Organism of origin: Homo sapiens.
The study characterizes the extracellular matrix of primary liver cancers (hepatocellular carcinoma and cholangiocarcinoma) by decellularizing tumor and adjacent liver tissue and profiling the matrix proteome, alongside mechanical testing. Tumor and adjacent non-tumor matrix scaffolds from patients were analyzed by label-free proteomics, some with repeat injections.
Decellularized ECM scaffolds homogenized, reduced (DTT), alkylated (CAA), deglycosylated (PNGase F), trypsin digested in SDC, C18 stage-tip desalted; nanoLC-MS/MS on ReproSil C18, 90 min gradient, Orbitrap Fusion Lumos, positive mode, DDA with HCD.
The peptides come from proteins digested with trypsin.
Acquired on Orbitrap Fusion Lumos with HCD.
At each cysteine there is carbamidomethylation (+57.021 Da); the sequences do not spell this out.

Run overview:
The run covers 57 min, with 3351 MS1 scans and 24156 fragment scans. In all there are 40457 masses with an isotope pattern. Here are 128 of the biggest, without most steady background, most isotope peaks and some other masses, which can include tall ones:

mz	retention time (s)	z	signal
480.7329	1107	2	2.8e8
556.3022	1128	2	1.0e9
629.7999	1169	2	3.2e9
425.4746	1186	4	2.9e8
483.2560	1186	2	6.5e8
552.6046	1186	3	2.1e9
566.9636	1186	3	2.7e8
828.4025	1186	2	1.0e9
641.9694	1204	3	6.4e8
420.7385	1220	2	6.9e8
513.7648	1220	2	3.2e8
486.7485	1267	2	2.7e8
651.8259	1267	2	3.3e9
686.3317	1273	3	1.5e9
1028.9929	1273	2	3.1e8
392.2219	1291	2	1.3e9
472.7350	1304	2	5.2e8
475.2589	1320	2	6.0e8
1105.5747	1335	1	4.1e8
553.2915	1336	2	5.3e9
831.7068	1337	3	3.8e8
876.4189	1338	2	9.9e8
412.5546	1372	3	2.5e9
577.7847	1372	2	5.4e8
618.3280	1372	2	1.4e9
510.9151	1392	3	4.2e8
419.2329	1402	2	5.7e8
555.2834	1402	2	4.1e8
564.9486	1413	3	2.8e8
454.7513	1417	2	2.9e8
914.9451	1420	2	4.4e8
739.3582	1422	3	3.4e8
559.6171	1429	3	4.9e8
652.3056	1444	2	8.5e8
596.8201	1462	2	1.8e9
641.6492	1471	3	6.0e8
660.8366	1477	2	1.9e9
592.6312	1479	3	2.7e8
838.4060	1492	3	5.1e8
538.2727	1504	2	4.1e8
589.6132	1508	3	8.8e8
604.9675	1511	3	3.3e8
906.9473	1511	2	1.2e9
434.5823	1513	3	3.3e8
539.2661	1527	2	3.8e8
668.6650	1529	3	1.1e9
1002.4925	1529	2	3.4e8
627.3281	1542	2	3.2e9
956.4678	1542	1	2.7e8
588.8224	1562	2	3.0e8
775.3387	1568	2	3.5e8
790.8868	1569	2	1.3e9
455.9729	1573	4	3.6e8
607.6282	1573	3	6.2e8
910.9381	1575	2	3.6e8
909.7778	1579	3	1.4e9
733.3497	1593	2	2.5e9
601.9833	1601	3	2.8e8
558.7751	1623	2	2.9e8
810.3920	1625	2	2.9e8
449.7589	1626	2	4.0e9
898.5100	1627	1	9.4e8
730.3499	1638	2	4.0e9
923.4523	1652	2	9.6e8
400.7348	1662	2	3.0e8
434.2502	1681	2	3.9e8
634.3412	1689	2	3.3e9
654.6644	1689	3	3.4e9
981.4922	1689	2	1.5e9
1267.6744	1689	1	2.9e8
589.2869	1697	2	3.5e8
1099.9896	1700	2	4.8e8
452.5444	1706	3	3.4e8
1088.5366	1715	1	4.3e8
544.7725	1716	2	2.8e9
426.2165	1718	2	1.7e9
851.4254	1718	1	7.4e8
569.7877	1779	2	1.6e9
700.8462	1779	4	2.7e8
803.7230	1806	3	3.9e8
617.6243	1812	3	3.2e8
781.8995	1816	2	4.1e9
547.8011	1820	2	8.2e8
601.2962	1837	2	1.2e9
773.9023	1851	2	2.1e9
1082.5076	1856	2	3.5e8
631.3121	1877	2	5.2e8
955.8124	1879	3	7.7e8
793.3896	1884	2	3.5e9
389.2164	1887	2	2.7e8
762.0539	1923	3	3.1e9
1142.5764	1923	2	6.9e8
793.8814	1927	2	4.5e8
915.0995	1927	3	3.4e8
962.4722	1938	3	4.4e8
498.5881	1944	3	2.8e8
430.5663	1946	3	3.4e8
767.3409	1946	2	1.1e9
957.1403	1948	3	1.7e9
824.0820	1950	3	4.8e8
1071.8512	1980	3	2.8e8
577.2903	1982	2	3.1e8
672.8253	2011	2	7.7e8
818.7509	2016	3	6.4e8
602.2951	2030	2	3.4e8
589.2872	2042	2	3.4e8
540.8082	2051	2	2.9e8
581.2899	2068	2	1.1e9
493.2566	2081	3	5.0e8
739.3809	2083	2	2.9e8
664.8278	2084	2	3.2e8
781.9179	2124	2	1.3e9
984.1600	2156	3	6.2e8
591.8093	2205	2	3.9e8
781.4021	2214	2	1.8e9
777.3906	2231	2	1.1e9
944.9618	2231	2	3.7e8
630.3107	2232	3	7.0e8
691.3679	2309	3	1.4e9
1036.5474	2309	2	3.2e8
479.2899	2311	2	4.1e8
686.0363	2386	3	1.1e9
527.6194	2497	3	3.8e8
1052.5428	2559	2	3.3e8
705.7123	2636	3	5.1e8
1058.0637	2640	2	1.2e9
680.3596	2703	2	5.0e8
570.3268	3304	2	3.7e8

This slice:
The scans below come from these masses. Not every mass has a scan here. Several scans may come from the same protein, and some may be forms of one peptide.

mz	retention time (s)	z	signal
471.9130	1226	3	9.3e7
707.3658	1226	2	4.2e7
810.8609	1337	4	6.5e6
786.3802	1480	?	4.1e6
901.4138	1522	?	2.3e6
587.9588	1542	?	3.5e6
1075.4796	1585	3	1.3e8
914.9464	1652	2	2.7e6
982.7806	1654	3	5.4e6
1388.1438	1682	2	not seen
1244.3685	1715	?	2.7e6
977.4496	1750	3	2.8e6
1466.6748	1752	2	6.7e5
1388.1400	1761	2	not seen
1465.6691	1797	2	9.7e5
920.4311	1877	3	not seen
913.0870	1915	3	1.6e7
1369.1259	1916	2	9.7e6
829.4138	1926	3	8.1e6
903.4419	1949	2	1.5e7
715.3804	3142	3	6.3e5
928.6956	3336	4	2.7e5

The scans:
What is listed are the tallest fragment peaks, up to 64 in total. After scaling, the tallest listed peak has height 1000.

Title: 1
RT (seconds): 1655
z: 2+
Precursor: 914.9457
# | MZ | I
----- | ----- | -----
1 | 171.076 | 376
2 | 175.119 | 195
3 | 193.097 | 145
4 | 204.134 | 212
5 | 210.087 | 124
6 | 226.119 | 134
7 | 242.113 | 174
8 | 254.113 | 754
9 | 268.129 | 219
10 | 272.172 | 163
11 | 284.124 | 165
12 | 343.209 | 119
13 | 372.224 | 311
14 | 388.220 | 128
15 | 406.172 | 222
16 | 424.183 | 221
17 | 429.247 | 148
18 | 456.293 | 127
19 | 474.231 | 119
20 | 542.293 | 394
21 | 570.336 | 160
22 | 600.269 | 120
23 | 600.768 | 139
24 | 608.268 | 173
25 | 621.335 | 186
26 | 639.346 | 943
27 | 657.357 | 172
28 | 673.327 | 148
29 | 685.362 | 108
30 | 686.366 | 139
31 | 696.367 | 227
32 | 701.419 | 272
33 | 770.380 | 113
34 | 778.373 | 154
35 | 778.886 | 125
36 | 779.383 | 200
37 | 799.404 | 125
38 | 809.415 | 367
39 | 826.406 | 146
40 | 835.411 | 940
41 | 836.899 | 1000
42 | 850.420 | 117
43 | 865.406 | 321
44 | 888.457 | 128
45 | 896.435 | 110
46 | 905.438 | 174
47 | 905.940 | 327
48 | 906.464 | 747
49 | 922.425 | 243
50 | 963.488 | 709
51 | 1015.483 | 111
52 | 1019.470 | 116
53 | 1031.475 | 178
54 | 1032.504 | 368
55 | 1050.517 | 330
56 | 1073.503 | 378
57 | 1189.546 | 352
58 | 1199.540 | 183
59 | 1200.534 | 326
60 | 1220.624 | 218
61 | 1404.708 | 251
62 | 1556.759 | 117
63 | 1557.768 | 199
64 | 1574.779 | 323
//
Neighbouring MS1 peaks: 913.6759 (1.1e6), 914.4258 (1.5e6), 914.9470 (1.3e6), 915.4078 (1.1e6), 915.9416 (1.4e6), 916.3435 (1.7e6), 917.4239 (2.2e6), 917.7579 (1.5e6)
Candidate: VGP(+15.99)P(+15.99)GPSGNAGPP(+15.99)GPP(+15.99)GPAGK, 35%; alternatively VGPP(+15.99)GP(+15.99)SGNAGPP(+15.99)GPP(+15.99)GPAGK, 35%; alternatively something else, 30%
Positional isomers that this scan does not fully resolve.
From: Collagen alpha-1(I) chain (COL1A1, P02452), if the peptide is right
Explained peaks under the best match: 204.134 (y2+), 226.119 (internal-AGP), 242.113 (internal-GPS), 268.129 (internal-P(+15.99)GP), 284.124 (internal-GP(+15.99)P(+15.99)), 372.224 (y4+), 429.247 (y5+), 542.293 (y6+), 639.346 (y7+), 696.367 (y8+), 809.415 (y9+), 836.899 (y19++), 865.406 (y20++), 905.940 (precursor-H2O++), 906.464 (y10+), 963.488 (y11+)

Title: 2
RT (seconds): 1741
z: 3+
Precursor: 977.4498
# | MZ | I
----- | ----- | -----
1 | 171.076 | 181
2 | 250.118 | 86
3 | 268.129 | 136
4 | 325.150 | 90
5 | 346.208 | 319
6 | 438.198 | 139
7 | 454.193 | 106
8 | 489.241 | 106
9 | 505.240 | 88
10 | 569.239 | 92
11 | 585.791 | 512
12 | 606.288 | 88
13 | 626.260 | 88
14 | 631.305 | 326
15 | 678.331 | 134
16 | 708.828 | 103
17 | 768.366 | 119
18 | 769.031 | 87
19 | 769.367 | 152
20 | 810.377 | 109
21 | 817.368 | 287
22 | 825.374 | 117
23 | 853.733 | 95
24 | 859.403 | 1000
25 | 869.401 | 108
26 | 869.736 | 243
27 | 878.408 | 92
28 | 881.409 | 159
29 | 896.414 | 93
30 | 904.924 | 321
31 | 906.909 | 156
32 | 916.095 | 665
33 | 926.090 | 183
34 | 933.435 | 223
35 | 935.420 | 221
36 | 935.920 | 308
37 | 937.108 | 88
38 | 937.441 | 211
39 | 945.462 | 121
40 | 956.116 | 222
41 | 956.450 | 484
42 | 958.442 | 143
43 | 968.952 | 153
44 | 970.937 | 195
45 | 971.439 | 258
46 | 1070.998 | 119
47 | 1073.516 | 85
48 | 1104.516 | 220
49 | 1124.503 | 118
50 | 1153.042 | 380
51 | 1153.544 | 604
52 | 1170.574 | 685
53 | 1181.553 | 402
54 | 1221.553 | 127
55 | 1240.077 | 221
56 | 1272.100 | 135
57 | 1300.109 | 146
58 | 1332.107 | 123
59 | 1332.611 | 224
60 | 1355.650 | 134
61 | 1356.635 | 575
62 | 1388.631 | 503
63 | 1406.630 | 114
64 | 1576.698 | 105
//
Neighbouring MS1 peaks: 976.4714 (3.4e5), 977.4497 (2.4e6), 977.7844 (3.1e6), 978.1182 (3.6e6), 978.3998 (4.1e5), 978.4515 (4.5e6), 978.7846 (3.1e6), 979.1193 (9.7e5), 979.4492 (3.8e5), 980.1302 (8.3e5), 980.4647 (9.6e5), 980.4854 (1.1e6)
Candidate: GPP(+15.99)GP(+15.99)MGPPGLAGPP(+15.99)GESGREGAP(+15.99)GAEGSP(+15.99)GR, 20%; alternatively GPP(+15.99)GPM(+15.99)GPPGLAGPP(+15.99)GESGREGAP(+15.99)GAEGSP(+15.99)GR, 15%; alternatively something else, 65%
Positional isomers that this scan does not fully resolve.
From: Collagen alpha-1(I) chain (COL1A1, P02452), if the peptide is right
Explained peaks under the best match: 250.118 (b3-H2O+), 268.129 (b3+), 325.150 (b4+), 438.198 (b5+), 489.241 (y5+), 569.239 (b6+), 626.260 (b7+), 708.828 (y15++), 906.909 (y19++), 926.090 (y30+++), 935.420 (y20++), 935.920 (y20++ M+1), 958.442 (y31+++), 970.937 (y21++), 971.439 (precursor-H2O+++), 1104.516 (y24++), 1153.042 (y25++), 1153.544 (y25++ M+1), 1181.553 (y26++), 1221.553 (b27++), 1332.107 (y29++), 1332.611 (y29++ M+1), 1388.631 (y30++)

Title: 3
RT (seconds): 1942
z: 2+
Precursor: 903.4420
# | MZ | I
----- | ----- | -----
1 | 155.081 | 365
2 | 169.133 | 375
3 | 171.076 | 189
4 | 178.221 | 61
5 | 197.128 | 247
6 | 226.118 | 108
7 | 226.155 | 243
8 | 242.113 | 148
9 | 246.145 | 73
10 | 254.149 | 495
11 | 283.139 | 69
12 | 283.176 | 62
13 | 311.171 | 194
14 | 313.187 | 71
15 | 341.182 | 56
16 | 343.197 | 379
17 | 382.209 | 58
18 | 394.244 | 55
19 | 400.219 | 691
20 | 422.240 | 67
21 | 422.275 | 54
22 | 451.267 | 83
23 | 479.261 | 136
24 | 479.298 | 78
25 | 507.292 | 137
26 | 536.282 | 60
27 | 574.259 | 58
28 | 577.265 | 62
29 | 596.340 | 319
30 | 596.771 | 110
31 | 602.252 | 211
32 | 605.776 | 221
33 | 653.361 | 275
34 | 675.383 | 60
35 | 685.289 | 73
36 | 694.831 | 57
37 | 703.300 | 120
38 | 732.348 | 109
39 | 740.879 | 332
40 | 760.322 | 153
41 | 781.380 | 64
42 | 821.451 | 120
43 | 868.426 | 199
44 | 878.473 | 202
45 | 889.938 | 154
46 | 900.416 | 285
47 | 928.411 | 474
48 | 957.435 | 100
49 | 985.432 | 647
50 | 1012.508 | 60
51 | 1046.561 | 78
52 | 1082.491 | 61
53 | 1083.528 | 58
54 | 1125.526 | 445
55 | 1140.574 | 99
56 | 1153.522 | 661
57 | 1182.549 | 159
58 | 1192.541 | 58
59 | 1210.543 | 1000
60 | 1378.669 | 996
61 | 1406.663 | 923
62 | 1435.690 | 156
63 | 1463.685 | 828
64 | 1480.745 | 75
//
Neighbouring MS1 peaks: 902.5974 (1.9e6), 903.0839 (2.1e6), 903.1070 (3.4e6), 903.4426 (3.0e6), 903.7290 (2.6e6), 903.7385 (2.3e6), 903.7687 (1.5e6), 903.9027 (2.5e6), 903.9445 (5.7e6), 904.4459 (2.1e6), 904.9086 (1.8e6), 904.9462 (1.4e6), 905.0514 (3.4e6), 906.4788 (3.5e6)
Candidate: SGDRGETGPAGPAGPVGPVGA, 99%
From: Collagen alpha-1(I) chain (COL1A1, P02452)
Explained peaks: 155.081 (internal-GP), 169.133 (internal-PV-CO), 197.128 (internal-PV), 226.118 (internal-GPA), 246.145 (y3+), 254.149 (internal-GPV), 283.139 (internal-GPAG), 311.171 (internal-GPVG), 343.197 (y4+), 400.219 (y5+), 422.240 (internal-PAGPV), 479.261 (internal-PAGPVG), 507.292 (internal-PVGPVG), 574.259 (a6+), 577.265 (b13++), 596.340 (y7+), 596.771 (b14-H2O++), 602.252 (b6+), 605.776 (b14++), 653.361 (y8+), 685.289 (b7-H2O+), 694.831 (b16-H2O++), 703.300 (b7+), 732.348 (b17++), 760.322 (b8+), 821.451 (y10+), 878.473 (y11+), 900.416 (a10+), 928.411 (b10+), 957.435 (a11+), 985.432 (b11+), 1046.561 (y13+), 1082.491 (b12+), 1125.526 (a13+), 1153.522 (b13+), 1182.549 (a14+), 1192.541 (b14-H2O+), 1210.543 (b14+), 1378.669 (a16+), 1406.663 (b16+), 1435.690 (a17+), 1463.685 (b17+)

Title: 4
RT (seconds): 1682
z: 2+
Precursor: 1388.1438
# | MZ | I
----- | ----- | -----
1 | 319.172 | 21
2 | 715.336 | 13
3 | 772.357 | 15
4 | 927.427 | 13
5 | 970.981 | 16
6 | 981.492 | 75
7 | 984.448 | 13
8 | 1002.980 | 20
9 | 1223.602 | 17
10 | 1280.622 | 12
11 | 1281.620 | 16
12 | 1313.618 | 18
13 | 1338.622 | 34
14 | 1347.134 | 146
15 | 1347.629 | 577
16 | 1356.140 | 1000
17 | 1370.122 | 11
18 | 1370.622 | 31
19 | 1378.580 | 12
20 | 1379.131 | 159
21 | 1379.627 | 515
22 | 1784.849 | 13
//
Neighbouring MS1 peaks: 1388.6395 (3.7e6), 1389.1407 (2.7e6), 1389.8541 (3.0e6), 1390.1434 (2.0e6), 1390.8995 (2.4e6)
Candidate: QGPSGASGERGPP(+15.99)GPM(+15.99)GPP(+15.99)GLAGPP(+15.99)GESGR, 15%; alternatively QGPSGASGERGP(+15.99)P(+15.99)GPMGPP(+15.99)GLAGPP(+15.99)GESGR, 5%; alternatively QGPSGASGERGPP(+15.99)GP(+15.99)MGPP(+15.99)GLAGPP(+15.99)GESGR, 5%; alternatively something else, 75%
Positional isomers that this scan does not fully resolve.
From: Collagen alpha-1(I) chain (COL1A1, P02452), if the peptide is right
Explained peaks under the best match: 319.172 (y3+), 715.336 (y7+), 772.357 (y8+), 927.427 (b10+), 970.981 (y21-CH4SO++), 984.448 (b11+), 1002.980 (y21++), 1223.602 (y13+), 1280.622 (y14+), 1281.620 (y14+ M+1), 1356.140 (precursor-CH4SO++), 1379.131 (precursor-H2O++), 1379.627 (precursor-NH3++), 1784.849 (y20-CH4SO+)

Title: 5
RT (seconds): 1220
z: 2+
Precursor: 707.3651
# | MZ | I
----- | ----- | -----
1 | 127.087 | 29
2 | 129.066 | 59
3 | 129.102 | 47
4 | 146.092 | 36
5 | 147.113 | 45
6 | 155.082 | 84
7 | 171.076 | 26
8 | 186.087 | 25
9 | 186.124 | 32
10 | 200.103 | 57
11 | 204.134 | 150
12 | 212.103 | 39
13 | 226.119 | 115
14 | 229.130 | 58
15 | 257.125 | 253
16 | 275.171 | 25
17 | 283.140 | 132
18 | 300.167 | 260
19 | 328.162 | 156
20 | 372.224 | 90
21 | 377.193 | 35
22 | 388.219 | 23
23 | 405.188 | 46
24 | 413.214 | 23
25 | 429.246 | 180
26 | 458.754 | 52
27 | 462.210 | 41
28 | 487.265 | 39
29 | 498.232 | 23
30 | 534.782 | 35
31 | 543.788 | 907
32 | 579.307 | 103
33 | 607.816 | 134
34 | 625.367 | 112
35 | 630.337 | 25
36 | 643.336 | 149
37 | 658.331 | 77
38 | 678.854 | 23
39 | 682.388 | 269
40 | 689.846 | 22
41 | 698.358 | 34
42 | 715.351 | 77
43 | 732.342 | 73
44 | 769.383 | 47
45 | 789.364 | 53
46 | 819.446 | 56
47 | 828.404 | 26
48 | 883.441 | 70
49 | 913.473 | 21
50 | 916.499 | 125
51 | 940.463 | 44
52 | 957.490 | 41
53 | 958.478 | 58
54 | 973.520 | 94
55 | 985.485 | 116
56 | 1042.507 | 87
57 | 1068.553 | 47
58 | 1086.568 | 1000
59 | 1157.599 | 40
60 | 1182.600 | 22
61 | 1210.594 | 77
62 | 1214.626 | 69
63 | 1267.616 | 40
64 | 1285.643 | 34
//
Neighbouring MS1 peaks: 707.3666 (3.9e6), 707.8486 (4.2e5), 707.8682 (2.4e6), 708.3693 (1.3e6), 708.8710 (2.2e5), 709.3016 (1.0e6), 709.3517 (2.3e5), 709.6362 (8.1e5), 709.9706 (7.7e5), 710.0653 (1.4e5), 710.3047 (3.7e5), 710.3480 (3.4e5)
Candidate: QAGLRDAGYTPHK, 90%
From: Putative monooxygenase p33MONOX (KIAA1191, Q96A73)
Explained peaks: 129.102 (y1-H2O+), 147.113 (y1+), 200.103 (b2+), 229.130 (a3+), 257.125 (b3+), 579.307 (y10++), 607.816 (y11++), 643.336 (y12++), 698.358 (precursor-H2O++), 1157.599 (y10+), 1214.626 (y11+), 1267.616 (b12+)

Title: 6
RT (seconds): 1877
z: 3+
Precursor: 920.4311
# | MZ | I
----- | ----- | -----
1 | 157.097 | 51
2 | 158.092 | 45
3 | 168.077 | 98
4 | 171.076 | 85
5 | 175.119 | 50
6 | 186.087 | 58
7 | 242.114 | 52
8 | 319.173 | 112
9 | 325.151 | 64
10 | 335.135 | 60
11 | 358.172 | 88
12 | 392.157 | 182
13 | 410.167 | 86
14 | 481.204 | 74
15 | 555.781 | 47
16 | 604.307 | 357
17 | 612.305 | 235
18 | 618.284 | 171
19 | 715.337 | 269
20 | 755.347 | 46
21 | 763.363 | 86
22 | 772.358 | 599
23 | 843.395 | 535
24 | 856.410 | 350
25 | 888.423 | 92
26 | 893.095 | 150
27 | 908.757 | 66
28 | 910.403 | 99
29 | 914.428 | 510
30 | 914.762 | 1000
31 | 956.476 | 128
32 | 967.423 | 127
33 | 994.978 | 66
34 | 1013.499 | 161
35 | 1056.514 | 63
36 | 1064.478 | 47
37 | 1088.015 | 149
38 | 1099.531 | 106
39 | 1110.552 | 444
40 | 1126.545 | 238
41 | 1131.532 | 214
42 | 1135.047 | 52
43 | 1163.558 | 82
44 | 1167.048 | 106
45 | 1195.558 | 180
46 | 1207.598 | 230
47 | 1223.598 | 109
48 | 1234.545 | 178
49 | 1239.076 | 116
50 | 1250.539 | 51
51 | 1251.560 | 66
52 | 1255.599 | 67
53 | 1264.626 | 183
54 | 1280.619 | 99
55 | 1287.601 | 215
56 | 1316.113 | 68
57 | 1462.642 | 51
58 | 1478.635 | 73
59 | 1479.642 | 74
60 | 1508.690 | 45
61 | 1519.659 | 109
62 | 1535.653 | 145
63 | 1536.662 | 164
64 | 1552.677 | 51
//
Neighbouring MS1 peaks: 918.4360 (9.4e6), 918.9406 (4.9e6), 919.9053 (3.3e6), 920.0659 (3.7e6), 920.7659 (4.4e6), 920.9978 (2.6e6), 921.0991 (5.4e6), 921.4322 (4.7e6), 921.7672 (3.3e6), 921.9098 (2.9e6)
Candidate: QGPSGASGERGPP(+15.99)GP(+15.99)MGPPGLAGPP(+15.99)GESGR, 35%; alternatively QGPSGASGERGPP(+15.99)GPM(+15.99)GPPGLAGPP(+15.99)GESGR, 25%; alternatively QGPSGASGERGPP(+15.99)GPMGP(+15.99)PGLAGPP(+15.99)GESGR, 10%; alternatively QGPSGASGERGPP(+15.99)GPMGPP(+15.99)GLAGPP(+15.99)GESGR, 5%; alternatively something else, 25%
Positional isomers that this scan does not fully resolve.
From: Collagen alpha-1(I) chain (COL1A1, P02452), if the peptide is right
Explained peaks under the best match: 158.092 (a2+), 168.077 (b2-H2O+), 171.076 (internal-P(+15.99)G), 175.119 (y1+), 186.087 (b2+), 242.114 (internal-GPS), 319.173 (y3+), 325.151 (internal-GPP(+15.99)G), 358.172 (y7++), 410.167 (b5-NH3+), 481.204 (b6-NH3+), 555.781 (y12++), 604.307 (y13++), 618.284 (y6+), 715.337 (y7+), 772.358 (y8+), 843.395 (y9+), 888.423 (y19++), 910.403 (b10-NH3+), 914.428 (precursor-H2O+++), 914.762 (precursor-NH3+++), 956.476 (y10+), 967.423 (b11-NH3+), 994.978 (y21++), 1013.499 (y11+), 1064.478 (b12-NH3+), 1088.015 (y23++), 1110.552 (y12+), 1131.532 (y24++), 1167.048 (y25++), 1195.558 (y26++), 1207.598 (y13+), 1234.545 (b14-NH3+), 1239.076 (y27++), 1251.560 (b14+), 1264.626 (y14+), 1287.601 (y28++), 1316.113 (y29++), 1478.635 (b16-NH3+), 1479.642 (b16-NH3+ M+1), 1535.653 (b17-NH3+), 1536.662 (b17-NH3+ M+1), 1552.677 (b17+)

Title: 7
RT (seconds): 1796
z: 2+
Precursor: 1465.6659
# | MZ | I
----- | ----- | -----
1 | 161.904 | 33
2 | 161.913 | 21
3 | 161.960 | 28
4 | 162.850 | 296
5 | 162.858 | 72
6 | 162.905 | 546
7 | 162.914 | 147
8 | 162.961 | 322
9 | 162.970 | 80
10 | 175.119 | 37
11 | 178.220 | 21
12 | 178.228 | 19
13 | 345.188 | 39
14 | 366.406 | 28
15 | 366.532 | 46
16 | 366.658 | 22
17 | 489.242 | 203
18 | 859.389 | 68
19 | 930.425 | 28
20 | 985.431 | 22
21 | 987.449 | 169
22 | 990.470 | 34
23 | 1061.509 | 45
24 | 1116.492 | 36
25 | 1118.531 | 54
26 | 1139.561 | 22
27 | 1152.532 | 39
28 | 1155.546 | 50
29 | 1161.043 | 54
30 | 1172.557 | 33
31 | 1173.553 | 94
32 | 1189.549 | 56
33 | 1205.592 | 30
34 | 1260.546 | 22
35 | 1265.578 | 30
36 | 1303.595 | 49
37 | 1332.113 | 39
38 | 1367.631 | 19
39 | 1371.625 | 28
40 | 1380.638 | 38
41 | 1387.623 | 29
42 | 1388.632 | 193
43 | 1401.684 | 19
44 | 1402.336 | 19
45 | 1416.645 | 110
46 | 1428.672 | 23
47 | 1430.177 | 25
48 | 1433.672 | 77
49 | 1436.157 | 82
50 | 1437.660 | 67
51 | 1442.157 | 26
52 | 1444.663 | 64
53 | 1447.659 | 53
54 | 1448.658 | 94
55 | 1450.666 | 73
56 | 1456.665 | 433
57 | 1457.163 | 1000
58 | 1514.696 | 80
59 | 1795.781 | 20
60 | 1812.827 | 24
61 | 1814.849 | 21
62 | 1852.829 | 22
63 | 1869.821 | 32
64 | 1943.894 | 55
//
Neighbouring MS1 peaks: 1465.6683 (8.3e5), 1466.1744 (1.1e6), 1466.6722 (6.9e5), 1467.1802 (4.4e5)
Candidate: GPP(+15.99)GPMGP(+15.99)PGLAGP(+15.99)PGESGREGAP(+15.99)GAEGSP(+15.99)GR, 35%; alternatively GP(+15.99)PGPMGPP(+15.99)GLAGP(+15.99)PGESGREGAP(+15.99)GAEGSP(+15.99)GR, 20%; alternatively GP(+15.99)PGPMGP(+15.99)PGLAGPP(+15.99)GESGREGAP(+15.99)GAEGSP(+15.99)GR, 20%; alternatively something else, 25%
Positional isomers that this scan does not fully resolve.
From: Collagen alpha-1(I) chain (COL1A1, P02452), if the peptide is right
Explained peaks under the best match: 175.119 (y1+), 345.188 (y3+), 489.242 (y5+), 859.389 (y9+), 930.425 (y10+), 987.449 (y11+), 990.470 (b11+), 1061.509 (b12+), 1116.492 (y12+), 1118.531 (b13+), 1152.532 (y25-NH3++), 1161.043 (y25++), 1189.549 (y26++), 1303.595 (y28++), 1332.113 (y29++), 1367.631 (b16-H2O+), 1388.632 (y30++), 1416.645 (y15+), 1456.665 (precursor-H2O++), 1457.163 (precursor-NH3++), 1514.696 (b17+), 1795.781 (y19-NH3+), 1814.849 (b20+), 1869.821 (y20+), 1943.894 (b21+)

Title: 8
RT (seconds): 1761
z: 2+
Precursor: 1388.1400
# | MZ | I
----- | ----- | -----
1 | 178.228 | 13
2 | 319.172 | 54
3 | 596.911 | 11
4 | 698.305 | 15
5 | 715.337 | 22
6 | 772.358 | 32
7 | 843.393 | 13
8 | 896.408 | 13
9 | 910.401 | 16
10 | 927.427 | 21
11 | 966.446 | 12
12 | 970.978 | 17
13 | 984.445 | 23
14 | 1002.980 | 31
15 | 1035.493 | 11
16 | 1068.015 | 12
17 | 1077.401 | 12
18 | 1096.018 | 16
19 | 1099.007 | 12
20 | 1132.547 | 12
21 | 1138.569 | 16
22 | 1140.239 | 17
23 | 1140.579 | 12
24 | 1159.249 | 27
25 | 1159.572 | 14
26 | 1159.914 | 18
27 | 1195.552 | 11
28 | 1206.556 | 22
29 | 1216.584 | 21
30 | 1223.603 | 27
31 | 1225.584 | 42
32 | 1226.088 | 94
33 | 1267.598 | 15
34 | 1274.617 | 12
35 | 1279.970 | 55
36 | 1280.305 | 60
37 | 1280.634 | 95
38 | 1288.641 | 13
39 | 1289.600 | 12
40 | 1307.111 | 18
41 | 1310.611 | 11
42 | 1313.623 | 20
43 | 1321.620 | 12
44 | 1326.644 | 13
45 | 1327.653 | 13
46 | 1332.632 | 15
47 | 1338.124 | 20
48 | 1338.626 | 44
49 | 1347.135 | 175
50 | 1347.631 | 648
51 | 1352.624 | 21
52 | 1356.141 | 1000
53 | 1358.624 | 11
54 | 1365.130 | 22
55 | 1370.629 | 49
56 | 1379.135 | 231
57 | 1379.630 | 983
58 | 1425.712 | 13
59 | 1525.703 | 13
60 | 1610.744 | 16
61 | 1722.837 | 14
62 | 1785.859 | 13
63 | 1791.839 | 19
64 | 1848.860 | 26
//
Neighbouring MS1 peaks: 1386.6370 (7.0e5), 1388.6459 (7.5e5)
Candidate: QGPSGASGERGPP(+15.99)GPM(+15.99)GPP(+15.99)GLAGPP(+15.99)GESGR, 20%; alternatively QGPSGASGERGP(+15.99)P(+15.99)GPMGPP(+15.99)GLAGPP(+15.99)GESGR, 5%; alternatively QGPSGASGERGPP(+15.99)GP(+15.99)MGPP(+15.99)GLAGPP(+15.99)GESGR, 5%; alternatively something else, 70%
Positional isomers that this scan does not fully resolve.
From: Collagen alpha-1(I) chain (COL1A1, P02452), if the peptide is right
Explained peaks under the best match: 319.172 (y3+), 698.305 (y7-NH3+), 715.337 (y7+), 772.358 (y8+), 843.393 (y9+), 896.408 (y19++), 910.401 (b20++), 927.427 (b10+), 966.446 (b11-H2O+), 970.978 (y21-CH4SO++), 984.445 (b11+), 1002.980 (y21++), 1096.018 (y23++), 1206.556 (y13-NH3+), 1223.603 (y13+), 1280.634 (y14+), 1356.141 (precursor-CH4SO++), 1379.135 (precursor-H2O++), 1379.630 (precursor-NH3++), 1791.839 (y19+), 1848.860 (y20+)

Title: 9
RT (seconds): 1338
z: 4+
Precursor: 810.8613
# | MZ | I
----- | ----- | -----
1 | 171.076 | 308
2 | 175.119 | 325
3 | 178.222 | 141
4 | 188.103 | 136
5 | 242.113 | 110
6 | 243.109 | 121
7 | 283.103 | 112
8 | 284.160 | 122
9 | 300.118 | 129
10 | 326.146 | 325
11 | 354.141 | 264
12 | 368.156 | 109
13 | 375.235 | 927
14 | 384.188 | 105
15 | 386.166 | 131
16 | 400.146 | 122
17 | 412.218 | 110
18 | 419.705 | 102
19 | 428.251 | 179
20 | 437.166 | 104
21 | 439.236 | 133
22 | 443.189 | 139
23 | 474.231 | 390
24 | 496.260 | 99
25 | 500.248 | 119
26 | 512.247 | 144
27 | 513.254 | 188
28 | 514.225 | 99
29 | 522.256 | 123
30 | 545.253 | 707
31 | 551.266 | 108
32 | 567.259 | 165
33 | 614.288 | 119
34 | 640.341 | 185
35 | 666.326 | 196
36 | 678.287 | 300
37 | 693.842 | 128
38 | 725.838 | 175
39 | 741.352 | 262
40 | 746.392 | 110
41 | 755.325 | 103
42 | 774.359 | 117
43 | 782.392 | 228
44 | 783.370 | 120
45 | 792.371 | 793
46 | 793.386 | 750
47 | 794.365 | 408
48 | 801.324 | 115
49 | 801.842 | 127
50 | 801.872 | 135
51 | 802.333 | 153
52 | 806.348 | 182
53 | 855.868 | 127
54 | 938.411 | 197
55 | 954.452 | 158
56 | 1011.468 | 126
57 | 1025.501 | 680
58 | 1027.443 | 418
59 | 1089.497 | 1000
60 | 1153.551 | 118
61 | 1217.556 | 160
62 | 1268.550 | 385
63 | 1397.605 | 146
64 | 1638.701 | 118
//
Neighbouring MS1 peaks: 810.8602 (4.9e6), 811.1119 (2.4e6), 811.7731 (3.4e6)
Candidate: GANGAP(+15.99)GNDGAKGDAGAP(+15.99)GAP(+15.99)GSQGAP(+15.99)GLQGM(+15.99)P(+15.99)GER, 30%; alternatively something else, 70%
From: Collagen alpha-1(I) chain (COL1A1, P02452), if the peptide is right
Explained peaks: 175.119 (y1+), 242.113 (internal-GAP(+15.99)), 243.109 (b3+), 283.103 (b4-NH3+), 284.160 (internal-P(+15.99)GL), 300.118 (internal-P(+15.99)GE), 354.141 (b5-NH3+), 386.166 (internal-P(+15.99)GSQ), 400.146 (internal-P(+15.99)GND), 412.218 (internal-P(+15.99)GLQ), 443.189 (internal-P(+15.99)GSQG), 474.231 (y4+), 513.254 (y10-CH4SO++), 514.225 (internal-P(+15.99)GSQGA), 545.253 (y10++), 614.288 (y6-CH4SO+), 678.287 (y6+), 806.348 (y7+), 1025.501 (y10-CH4SO+), 1089.497 (y10+), 1217.556 (y12+), 1397.605 (b17+), 1638.701 (b20+)

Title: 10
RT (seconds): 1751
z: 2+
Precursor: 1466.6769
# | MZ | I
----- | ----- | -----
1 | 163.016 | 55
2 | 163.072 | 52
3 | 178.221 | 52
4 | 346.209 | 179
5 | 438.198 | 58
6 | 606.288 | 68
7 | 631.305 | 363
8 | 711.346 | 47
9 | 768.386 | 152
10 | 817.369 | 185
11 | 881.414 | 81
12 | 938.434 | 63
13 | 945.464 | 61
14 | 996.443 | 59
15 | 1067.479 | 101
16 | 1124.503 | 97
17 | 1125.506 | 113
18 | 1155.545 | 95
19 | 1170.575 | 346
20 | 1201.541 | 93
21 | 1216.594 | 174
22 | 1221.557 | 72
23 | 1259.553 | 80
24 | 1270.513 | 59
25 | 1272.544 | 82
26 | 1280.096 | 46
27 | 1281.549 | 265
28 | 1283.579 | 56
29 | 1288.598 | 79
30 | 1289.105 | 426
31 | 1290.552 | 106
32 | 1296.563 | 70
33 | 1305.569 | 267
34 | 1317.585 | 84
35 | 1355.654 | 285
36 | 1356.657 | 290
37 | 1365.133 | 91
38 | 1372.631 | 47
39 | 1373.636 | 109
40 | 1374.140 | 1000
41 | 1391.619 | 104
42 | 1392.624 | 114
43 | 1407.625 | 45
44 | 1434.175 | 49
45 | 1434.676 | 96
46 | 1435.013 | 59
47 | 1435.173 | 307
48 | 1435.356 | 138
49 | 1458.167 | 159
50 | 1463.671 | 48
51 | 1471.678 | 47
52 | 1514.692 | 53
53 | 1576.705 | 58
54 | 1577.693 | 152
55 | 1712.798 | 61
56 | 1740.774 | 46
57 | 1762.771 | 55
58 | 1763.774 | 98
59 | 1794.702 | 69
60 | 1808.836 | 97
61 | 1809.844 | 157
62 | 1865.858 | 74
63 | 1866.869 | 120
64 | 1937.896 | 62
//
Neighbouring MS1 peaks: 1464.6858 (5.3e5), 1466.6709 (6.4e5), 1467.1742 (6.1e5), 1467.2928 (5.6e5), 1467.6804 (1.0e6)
Candidate: GEP(+15.99)GPP(+15.99)GPAGFAGPP(+15.99)GADGQPGAKGEP(+15.99)GDAGAK, 30%; alternatively GEPGPP(+15.99)GP(+15.99)AGFAGPP(+15.99)GADGQPGAKGEP(+15.99)GDAGAK, 5%; alternatively something else, 65%
Positional isomers that this scan does not fully resolve.
From: Collagen alpha-1(I) chain (COL1A1, P02452), if the peptide is right
Explained peaks under the best match: 346.209 (y4+), 438.198 (internal-P(+15.99)GPP(+15.99)G), 631.305 (y7+), 817.369 (y9+), 945.464 (y10+), 996.443 (b11+), 1067.479 (b12+), 1124.503 (b13+), 1125.506 (b13+ M+1), 1170.575 (y13+), 1221.557 (b14+), 1280.096 (y29-NH3++), 1288.598 (y29++), 1355.654 (y15+), 1356.657 (y15+ M+1), 1365.133 (y31-NH3++), 1373.636 (y31++), 1391.619 (b16+), 1392.624 (b16+ M+1), 1458.167 (precursor-NH3++), 1577.693 (b18+), 1762.771 (b20+), 1763.774 (b20+ M+1), 1808.836 (y20+), 1809.844 (y20+ M+1), 1865.858 (y21+), 1866.869 (y21+ M+1)

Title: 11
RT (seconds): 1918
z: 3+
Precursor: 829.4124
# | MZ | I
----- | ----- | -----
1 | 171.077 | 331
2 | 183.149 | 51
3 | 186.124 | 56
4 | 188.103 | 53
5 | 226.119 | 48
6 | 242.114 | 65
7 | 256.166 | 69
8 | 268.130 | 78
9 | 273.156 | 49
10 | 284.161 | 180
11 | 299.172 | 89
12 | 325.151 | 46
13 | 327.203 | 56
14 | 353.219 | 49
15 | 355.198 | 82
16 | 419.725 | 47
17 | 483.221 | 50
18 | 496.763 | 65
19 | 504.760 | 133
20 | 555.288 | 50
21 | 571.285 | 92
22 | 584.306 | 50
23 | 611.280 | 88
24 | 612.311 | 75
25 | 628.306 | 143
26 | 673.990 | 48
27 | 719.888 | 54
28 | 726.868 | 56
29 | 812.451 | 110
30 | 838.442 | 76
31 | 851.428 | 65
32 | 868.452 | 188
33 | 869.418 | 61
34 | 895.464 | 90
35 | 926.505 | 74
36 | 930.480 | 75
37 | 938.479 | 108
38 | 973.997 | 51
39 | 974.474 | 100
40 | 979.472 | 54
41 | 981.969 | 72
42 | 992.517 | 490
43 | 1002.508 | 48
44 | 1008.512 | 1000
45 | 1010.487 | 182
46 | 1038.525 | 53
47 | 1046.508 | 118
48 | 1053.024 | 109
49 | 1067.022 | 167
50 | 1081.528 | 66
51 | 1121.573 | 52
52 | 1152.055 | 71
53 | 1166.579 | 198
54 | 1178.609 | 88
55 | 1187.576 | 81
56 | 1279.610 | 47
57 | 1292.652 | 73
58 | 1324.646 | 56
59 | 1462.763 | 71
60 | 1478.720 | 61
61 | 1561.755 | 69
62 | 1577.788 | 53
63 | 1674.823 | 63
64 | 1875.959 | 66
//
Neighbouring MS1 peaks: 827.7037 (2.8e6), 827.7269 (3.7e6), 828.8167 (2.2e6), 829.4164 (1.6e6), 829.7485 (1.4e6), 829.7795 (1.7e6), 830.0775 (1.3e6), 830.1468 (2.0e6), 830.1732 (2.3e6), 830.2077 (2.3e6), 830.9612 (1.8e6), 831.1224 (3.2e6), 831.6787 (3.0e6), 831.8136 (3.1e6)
Candidate: GPP(+15.99)GSAGAP(+15.99)GKDGLNGLP(+15.99)GPIGP(+15.99)P(+15.99)GP(+15.99)R, 40%; alternatively GPP(+15.99)GSAGAP(+15.99)GKDGLNGLP(+15.99)GP(+15.99)IGP(+15.99)P(+15.99)GPR, 10%; alternatively GPP(+15.99)GSAGAP(+15.99)GKDGLNGLP(+15.99)GP(+15.99)IGPP(+15.99)GP(+15.99)R, 10%; alternatively something else, 40%
Positional isomers that this scan does not fully resolve.
From: Collagen alpha-1(I) chain (COL1A1, P02452), if the peptide is right
Explained peaks under the best match: 171.077 (internal-P(+15.99)G), 186.124 (internal-GK), 242.114 (internal-GAP(+15.99)), 268.130 (b3+), 284.161 (internal-GLP(+15.99)), 299.172 (internal-P(+15.99)GK), 325.151 (b4+), 419.725 (y8++), 483.221 (b6+), 504.760 (y10++), 571.285 (y5+), 584.306 (internal-P(+15.99)GKDGL), 611.280 (b8+), 628.306 (y6+), 838.442 (y8+), 895.464 (y9+), 938.479 (y19++), 973.997 (y20++), 1002.508 (y21++), 1008.512 (y10+), 1166.579 (y25++), 1178.609 (y12+), 1292.652 (y13+), 1462.763 (y15+), 1478.720 (b17+), 1577.788 (y16+), 1875.959 (y19+)

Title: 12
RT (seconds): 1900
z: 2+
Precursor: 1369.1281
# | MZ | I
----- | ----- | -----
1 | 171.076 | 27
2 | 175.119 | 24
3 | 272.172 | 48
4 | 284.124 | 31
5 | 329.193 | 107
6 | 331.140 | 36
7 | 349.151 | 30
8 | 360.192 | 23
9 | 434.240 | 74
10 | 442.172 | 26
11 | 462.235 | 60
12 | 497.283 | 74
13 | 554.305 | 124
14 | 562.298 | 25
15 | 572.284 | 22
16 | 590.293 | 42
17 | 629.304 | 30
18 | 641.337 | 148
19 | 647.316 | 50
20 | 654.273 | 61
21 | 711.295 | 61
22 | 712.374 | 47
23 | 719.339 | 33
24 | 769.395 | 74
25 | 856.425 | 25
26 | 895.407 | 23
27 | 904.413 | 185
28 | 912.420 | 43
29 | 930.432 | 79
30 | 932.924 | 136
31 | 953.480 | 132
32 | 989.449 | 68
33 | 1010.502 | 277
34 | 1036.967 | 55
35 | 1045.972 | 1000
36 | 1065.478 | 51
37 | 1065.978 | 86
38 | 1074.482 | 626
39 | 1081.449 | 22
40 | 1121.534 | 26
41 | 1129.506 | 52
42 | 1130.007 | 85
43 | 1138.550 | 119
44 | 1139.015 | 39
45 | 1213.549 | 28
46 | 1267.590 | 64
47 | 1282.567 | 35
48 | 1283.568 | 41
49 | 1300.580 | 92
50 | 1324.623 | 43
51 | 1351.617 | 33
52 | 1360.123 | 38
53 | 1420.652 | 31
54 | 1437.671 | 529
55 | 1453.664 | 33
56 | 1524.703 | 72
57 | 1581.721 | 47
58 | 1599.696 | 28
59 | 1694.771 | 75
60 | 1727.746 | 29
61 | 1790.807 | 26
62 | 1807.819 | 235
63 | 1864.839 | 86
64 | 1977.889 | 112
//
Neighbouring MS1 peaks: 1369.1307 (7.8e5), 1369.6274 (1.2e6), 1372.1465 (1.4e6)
Candidate: GFSGLQGP(+15.99)P(+15.99)GP(+15.99)P(+15.99)GSP(+15.99)GEQGPSGASGPAGPR, 90%
From: Collagen alpha-1(I) chain (COL1A1, P02452)
Explained peaks: 171.076 (internal-GP(+15.99)), 175.119 (y1+), 272.172 (y2+), 284.124 (internal-GP(+15.99)P(+15.99)), 329.193 (y3+), 331.140 (b4-H2O+), 349.151 (b4+), 434.240 (a5+), 462.235 (b5+), 497.283 (y5+), 554.305 (y6+), 562.298 (a6+), 572.284 (b6-H2O+), 590.293 (b6+), 629.304 (b7-H2O+), 641.337 (y7+), 647.316 (b7+), 712.374 (y8+), 719.339 (y16++), 769.395 (y9+), 856.425 (y10+), 895.407 (y20-H2O++), 904.413 (y20++), 912.420 (b10-H2O+), 930.432 (b10+), 932.924 (y21++), 953.480 (y11+), 989.449 (y22++), 1010.502 (y12+), 1036.967 (y23-H2O++), 1045.972 (y23++), 1065.478 (y24-H2O++), 1065.978 (y24-NH3++), 1074.482 (y24++), 1121.534 (y13-NH3+), 1129.506 (y25-H2O++), 1130.007 (y25-NH3++), 1138.550 (y13+), 1213.549 (b13+), 1267.590 (y14+), 1282.567 (b14-H2O+), 1283.568 (b14-H2O+ M+1), 1300.580 (b14+), 1324.623 (y15+), 1360.123 (precursor-H2O++), 1420.652 (y16-NH3+), 1437.671 (y16+), 1524.703 (y17+), 1581.721 (y18+), 1599.696 (b17+), 1694.771 (y19+), 1727.746 (b18+), 1790.807 (y20-NH3+), 1807.819 (y20+), 1864.839 (y21+), 1977.889 (y22+)

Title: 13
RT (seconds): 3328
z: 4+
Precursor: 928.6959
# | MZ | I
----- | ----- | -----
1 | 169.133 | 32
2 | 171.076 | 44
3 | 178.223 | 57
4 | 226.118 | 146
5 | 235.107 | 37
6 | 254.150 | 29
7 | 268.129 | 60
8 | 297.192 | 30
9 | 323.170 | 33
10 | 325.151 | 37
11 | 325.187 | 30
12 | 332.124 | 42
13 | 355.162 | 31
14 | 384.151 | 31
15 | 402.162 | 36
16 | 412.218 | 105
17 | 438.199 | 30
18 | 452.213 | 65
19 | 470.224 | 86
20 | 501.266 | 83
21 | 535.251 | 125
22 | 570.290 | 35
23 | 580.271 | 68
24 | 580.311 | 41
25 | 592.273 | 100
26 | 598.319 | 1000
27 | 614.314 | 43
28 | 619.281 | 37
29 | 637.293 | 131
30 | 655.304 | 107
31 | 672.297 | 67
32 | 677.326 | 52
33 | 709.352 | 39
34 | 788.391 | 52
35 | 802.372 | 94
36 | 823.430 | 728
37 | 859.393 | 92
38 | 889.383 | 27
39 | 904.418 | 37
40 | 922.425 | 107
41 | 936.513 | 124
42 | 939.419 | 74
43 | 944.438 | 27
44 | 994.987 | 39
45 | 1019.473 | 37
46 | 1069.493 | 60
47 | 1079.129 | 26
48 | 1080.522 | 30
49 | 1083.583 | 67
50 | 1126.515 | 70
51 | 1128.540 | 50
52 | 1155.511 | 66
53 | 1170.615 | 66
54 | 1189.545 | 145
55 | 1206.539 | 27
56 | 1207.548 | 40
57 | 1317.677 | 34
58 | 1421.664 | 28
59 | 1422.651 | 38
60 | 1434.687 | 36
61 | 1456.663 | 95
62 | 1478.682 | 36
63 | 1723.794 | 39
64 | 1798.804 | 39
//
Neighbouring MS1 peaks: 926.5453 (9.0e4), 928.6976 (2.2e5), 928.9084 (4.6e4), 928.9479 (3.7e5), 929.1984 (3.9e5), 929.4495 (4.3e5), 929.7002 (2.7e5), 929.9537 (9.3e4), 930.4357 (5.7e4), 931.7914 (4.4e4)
Candidate: TGDAGPVGPP(+15.99)GPP(+15.99)GPP(+15.99)GP(+15.99)PGPPSAGFDFSFLPQPPQEK, 20%; alternatively TGDAGPVGP(+15.99)PGPP(+15.99)GPP(+15.99)GPP(+15.99)GPPSAGFDFSFLPQPPQEK, 20%; alternatively something else, 60%
Positional isomers that this scan does not fully resolve.
From: Collagen alpha-1(I) chain (COL1A1, P02452), if the peptide is right
Explained peaks under the best match: 171.076 (internal-P(+15.99)G), 226.118 (internal-PQ), 235.107 (internal-FS), 254.150 (internal-GPV), 268.129 (internal-GPP(+15.99)), 323.170 (internal-PQP), 325.151 (internal-GPP(+15.99)G), 325.187 (internal-AGPV), 355.162 (internal-PQE), 384.151 (b5-H2O+), 402.162 (b5+), 412.218 (y7++), 438.199 (internal-P(+15.99)GPP(+15.99)G), 452.213 (internal-PPQE), 501.266 (y4+), 535.251 (internal-PP(+15.99)GPP(+15.99)G), 580.271 (b7-H2O+), 580.311 (y5-H2O+), 598.319 (y5+), 637.293 (b8-H2O+), 655.304 (b8+), 677.326 (internal-PQPPQE), 709.352 (y6-NH3+), 823.430 (y7+), 904.418 (b11-H2O+), 922.425 (b11+), 936.513 (y8+), 994.987 (y18++), 1019.473 (b12+), 1083.583 (y9+), 1128.540 (y21++), 1170.615 (y10+), 1189.545 (b14+), 1317.677 (y11+), 1456.663 (b17+), 1723.794 (b20+)

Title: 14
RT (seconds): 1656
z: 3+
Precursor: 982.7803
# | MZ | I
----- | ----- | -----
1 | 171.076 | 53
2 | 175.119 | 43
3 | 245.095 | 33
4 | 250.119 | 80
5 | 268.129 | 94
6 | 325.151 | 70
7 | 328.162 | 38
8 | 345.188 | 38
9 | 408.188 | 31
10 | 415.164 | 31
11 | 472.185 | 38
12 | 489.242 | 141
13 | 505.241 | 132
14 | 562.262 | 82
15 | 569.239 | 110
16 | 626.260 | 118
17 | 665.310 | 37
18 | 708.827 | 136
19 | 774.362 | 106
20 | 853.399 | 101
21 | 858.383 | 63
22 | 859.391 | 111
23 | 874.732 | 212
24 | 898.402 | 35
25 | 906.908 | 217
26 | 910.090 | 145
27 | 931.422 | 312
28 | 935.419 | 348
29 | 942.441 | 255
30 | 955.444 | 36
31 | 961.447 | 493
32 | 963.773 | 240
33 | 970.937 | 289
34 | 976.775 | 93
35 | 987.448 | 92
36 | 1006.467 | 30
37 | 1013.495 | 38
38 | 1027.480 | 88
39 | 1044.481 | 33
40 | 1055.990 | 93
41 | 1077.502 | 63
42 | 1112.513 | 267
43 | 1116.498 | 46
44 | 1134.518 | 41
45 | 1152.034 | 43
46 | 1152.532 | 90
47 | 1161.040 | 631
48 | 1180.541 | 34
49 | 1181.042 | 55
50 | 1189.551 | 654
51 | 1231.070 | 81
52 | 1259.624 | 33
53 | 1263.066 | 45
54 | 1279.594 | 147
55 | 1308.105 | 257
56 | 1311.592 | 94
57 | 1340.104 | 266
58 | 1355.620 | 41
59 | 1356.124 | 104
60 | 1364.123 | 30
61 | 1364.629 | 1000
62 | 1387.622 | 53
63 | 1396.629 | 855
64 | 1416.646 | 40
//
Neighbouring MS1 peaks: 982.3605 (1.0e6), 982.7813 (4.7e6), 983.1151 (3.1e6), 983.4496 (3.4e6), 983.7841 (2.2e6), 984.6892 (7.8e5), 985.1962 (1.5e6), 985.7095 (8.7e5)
Candidate: GPP(+15.99)GPM(+15.99)GPP(+15.99)GLAGPP(+15.99)GESGREGAP(+15.99)GAEGSP(+15.99)GR, 65%; alternatively something else, 35%
From: Collagen alpha-1(I) chain (COL1A1, P02452), if the peptide is right
Explained peaks: 171.076 (internal-P(+15.99)G), 175.119 (y1+), 245.095 (internal-PM(+15.99)), 250.119 (b3-H2O+), 268.129 (b3+), 325.151 (b4+), 328.162 (y3-NH3+), 345.188 (y3+), 415.164 (internal-P(+15.99)GPM(+15.99)), 472.185 (internal-P(+15.99)GPM(+15.99)G), 489.242 (y5+), 505.241 (b6-CH4SO+), 562.262 (b7-CH4SO+), 569.239 (b6+), 626.260 (b7+), 665.310 (y14++), 708.827 (y15++), 858.383 (y18++), 859.391 (y9+), 898.402 (y19-NH3++), 906.908 (y19++), 931.422 (y30+++), 935.419 (y20++), 961.447 (precursor-CH4SO+++), 963.773 (y31+++), 970.937 (y21++), 976.775 (precursor-H2O+++), 987.448 (y11+), 1006.467 (b11+), 1027.480 (y22++), 1044.481 (b23++), 1055.990 (y23++), 1077.502 (b12+), 1112.513 (y24++), 1116.498 (y12+), 1134.518 (b13+), 1152.034 (y25-H2O++), 1152.532 (y25-NH3++), 1161.040 (y25++), 1180.541 (y26-H2O++), 1181.042 (y26-NH3++), 1189.551 (y26++), 1231.070 (y27-CH4SO++), 1263.066 (y27++), 1279.594 (y28-CH4SO++), 1308.105 (y29-CH4SO++), 1311.592 (y28++), 1340.104 (y29++), 1364.629 (y30-CH4SO++), 1387.622 (y30-H2O++), 1396.629 (y30++), 1416.646 (y15+)

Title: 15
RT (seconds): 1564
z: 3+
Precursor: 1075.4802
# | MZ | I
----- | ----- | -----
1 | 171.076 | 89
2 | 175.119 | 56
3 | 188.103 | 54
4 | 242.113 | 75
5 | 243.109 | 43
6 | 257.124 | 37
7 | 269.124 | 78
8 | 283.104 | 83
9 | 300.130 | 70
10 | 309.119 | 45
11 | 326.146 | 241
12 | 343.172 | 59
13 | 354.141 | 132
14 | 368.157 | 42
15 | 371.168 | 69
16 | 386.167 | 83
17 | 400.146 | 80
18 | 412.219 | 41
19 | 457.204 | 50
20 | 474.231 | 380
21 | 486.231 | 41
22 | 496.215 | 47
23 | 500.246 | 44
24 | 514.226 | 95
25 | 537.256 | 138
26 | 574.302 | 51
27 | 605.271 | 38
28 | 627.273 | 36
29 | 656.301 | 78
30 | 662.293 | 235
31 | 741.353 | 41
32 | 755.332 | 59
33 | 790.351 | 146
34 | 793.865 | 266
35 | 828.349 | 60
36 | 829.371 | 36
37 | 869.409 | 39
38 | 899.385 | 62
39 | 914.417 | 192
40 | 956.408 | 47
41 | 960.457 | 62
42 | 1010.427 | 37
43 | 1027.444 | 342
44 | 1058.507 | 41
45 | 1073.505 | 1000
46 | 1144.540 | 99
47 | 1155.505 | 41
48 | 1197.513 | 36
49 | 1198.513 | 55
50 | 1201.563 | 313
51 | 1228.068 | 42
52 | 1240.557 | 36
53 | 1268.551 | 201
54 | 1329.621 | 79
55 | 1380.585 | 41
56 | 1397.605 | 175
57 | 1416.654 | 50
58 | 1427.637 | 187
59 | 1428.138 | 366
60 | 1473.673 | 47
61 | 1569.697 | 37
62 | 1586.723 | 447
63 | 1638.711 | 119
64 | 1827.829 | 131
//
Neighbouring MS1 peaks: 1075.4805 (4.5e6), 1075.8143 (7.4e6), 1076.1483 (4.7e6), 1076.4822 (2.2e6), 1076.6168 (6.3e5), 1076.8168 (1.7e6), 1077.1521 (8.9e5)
Candidate: GANGAP(+15.99)GNDGAKGDAGAP(+15.99)GAP(+15.99)GSQGAP(+15.99)GLQGMP(+15.99)GER, 70%; alternatively something else, 30%
From: Collagen alpha-1(I) chain (COL1A1, P02452), if the peptide is right
Explained peaks: 171.076 (internal-P(+15.99)G), 175.119 (y1+), 242.113 (internal-GAP(+15.99)), 243.109 (b3+), 257.124 (internal-QGA), 283.104 (b4-NH3+), 300.130 (b4+), 343.172 (y3-H2O+), 354.141 (b5-NH3+), 371.168 (b5+), 386.167 (internal-P(+15.99)GSQ), 400.146 (internal-P(+15.99)GND), 412.219 (internal-P(+15.99)GLQ), 457.204 (y4-NH3+), 474.231 (y4+), 514.226 (internal-P(+15.99)GSQGA), 537.256 (y10++), 605.271 (y5+), 662.293 (y6+), 790.351 (y7+), 793.865 (y16++), 914.417 (y19++), 960.457 (y9+), 1073.505 (y10+), 1144.540 (y11+), 1198.513 (b14+), 1201.563 (y12+), 1228.068 (y27++), 1329.621 (y13+), 1380.585 (b17-NH3+), 1397.605 (b17+), 1416.654 (y14+), 1427.637 (y31++), 1428.138 (y31++ M+1), 1473.673 (y15+), 1569.697 (y16-NH3+), 1586.723 (y16+), 1638.711 (b20+), 1827.829 (y19+)

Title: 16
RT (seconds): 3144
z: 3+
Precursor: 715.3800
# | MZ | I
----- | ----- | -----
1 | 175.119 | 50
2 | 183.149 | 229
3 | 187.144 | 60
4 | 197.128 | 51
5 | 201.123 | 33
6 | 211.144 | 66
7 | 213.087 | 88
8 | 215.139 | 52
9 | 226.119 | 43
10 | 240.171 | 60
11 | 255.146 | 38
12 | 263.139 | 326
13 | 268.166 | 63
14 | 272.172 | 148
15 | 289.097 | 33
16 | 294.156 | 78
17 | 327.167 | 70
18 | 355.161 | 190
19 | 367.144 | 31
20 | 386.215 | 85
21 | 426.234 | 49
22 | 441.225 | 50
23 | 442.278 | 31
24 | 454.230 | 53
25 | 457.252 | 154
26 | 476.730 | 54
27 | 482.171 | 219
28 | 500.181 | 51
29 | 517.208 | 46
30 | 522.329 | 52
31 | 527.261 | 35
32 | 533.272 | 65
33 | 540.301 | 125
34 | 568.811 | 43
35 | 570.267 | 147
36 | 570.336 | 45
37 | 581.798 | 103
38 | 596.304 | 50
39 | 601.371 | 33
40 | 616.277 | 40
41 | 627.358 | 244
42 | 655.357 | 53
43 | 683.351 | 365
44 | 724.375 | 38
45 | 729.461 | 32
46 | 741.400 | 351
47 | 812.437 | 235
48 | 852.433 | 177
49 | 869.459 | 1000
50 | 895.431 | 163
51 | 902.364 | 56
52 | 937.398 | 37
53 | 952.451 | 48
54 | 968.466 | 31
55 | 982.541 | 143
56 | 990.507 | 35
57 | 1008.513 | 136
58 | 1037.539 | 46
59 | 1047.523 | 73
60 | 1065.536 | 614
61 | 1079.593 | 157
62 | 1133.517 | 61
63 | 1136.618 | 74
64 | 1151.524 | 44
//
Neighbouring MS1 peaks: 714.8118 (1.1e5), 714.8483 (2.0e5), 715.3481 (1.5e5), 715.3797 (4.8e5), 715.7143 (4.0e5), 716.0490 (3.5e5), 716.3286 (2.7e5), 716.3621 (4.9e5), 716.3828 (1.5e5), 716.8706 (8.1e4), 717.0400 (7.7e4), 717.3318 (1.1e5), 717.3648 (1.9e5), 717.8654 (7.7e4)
Candidate: GVHFELPDLGPIGANGLANPR, 99%
From: Homogentisate 1,2-dioxygenase (HGD, Q93099)
Explained peaks: 175.119 (y1+), 183.149 (internal-LP-CO), 211.144 (internal-LP), 213.087 (internal-PD), 255.146 (y2-NH3+), 268.166 (internal-LGP), 272.172 (y2+), 294.156 (b3+), 386.215 (y3+), 441.225 (b4+), 457.252 (y4+), 527.261 (internal-HFEL), 533.272 (b10++), 540.301 (y11++), 568.811 (y12++), 570.267 (b5+), 570.336 (y5+), 581.798 (b11++), 627.358 (y6+), 655.357 (a6+), 683.351 (b6+), 724.375 (y7-NH3+), 741.400 (y7+), 812.437 (y8+), 852.433 (y9-NH3+), 869.459 (y9+), 895.431 (b8+), 982.541 (y10+), 990.507 (b9-H2O+), 1008.513 (b9+), 1037.539 (a10+), 1047.523 (b10-H2O+), 1065.536 (b10+), 1079.593 (y11+), 1136.618 (y12+)

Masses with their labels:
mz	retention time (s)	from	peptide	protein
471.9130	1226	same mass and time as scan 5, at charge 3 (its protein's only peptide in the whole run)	QAGLRDAGYTPHK	KIAA1191 (rests on one peptide)
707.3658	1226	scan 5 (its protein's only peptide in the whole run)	QAGLRDAGYTPHK	KIAA1191 (rests on one peptide)
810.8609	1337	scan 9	GANGAP(+15.99)GNDGAKGDAGAP(+15.99)GAP(+15.99)GSQGAP(+15.99)GLQGM(+15.99)P(+15.99)GER (only a guess)	COL1A1, if the peptide is right
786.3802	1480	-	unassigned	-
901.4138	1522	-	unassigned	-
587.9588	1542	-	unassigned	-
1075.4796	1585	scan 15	GANGAP(+15.99)GNDGAKGDAGAP(+15.99)GAP(+15.99)GSQGAP(+15.99)GLQGMP(+15.99)GER (uncertain)	COL1A1, if the peptide is right
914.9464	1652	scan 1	VGP(+15.99)P(+15.99)GPSGNAGPP(+15.99)GPP(+15.99)GPAGK (only a guess)	COL1A1, if the peptide is right
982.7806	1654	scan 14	GPP(+15.99)GPM(+15.99)GPP(+15.99)GLAGPP(+15.99)GESGREGAP(+15.99)GAEGSP(+15.99)GR (uncertain)	COL1A1, if the peptide is right
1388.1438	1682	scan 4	QGPSGASGERGPP(+15.99)GPM(+15.99)GPP(+15.99)GLAGPP(+15.99)GESGR (only a guess)	COL1A1, if the peptide is right
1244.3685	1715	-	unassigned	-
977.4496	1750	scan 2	GPP(+15.99)GP(+15.99)MGPPGLAGPP(+15.99)GESGREGAP(+15.99)GAEGSP(+15.99)GR (only a guess)	COL1A1, if the peptide is right
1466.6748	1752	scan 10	GEP(+15.99)GPP(+15.99)GPAGFAGPP(+15.99)GADGQPGAKGEP(+15.99)GDAGAK (only a guess)	COL1A1, if the peptide is right
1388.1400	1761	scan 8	QGPSGASGERGPP(+15.99)GPM(+15.99)GPP(+15.99)GLAGPP(+15.99)GESGR (only a guess)	COL1A1, if the peptide is right
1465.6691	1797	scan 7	GPP(+15.99)GPMGP(+15.99)PGLAGP(+15.99)PGESGREGAP(+15.99)GAEGSP(+15.99)GR (only a guess)	COL1A1, if the peptide is right
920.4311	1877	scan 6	QGPSGASGERGPP(+15.99)GP(+15.99)MGPPGLAGPP(+15.99)GESGR (only a guess)	COL1A1, if the peptide is right
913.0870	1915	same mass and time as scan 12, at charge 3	GFSGLQGP(+15.99)P(+15.99)GP(+15.99)P(+15.99)GSP(+15.99)GEQGPSGASGPAGPR	COL1A1
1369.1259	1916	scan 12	GFSGLQGP(+15.99)P(+15.99)GP(+15.99)P(+15.99)GSP(+15.99)GEQGPSGASGPAGPR	COL1A1
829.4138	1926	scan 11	GPP(+15.99)GSAGAP(+15.99)GKDGLNGLP(+15.99)GPIGP(+15.99)P(+15.99)GP(+15.99)R (only a guess)	COL1A1, if the peptide is right
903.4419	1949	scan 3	SGDRGETGPAGPAGPVGPVGA	COL1A1
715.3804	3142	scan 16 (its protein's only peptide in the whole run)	GVHFELPDLGPIGANGLANPR	HGD (rests on one peptide)
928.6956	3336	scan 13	TGDAGPVGPP(+15.99)GPP(+15.99)GPP(+15.99)GP(+15.99)PGPPSAGFDFSFLPQPPQEK (only a guess)	COL1A1, if the peptide is right

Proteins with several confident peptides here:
- Scans 3 and 12: 2 peptides of Collagen alpha-1(I) chain (COL1A1, P02452). These scans cover residues 1063-1083 and 1112-1141 of its 1464 residues. Scans 1, 2, 4, 6, 7, 8, 9, 10, 11, 13, 14 and 15 may belong here too.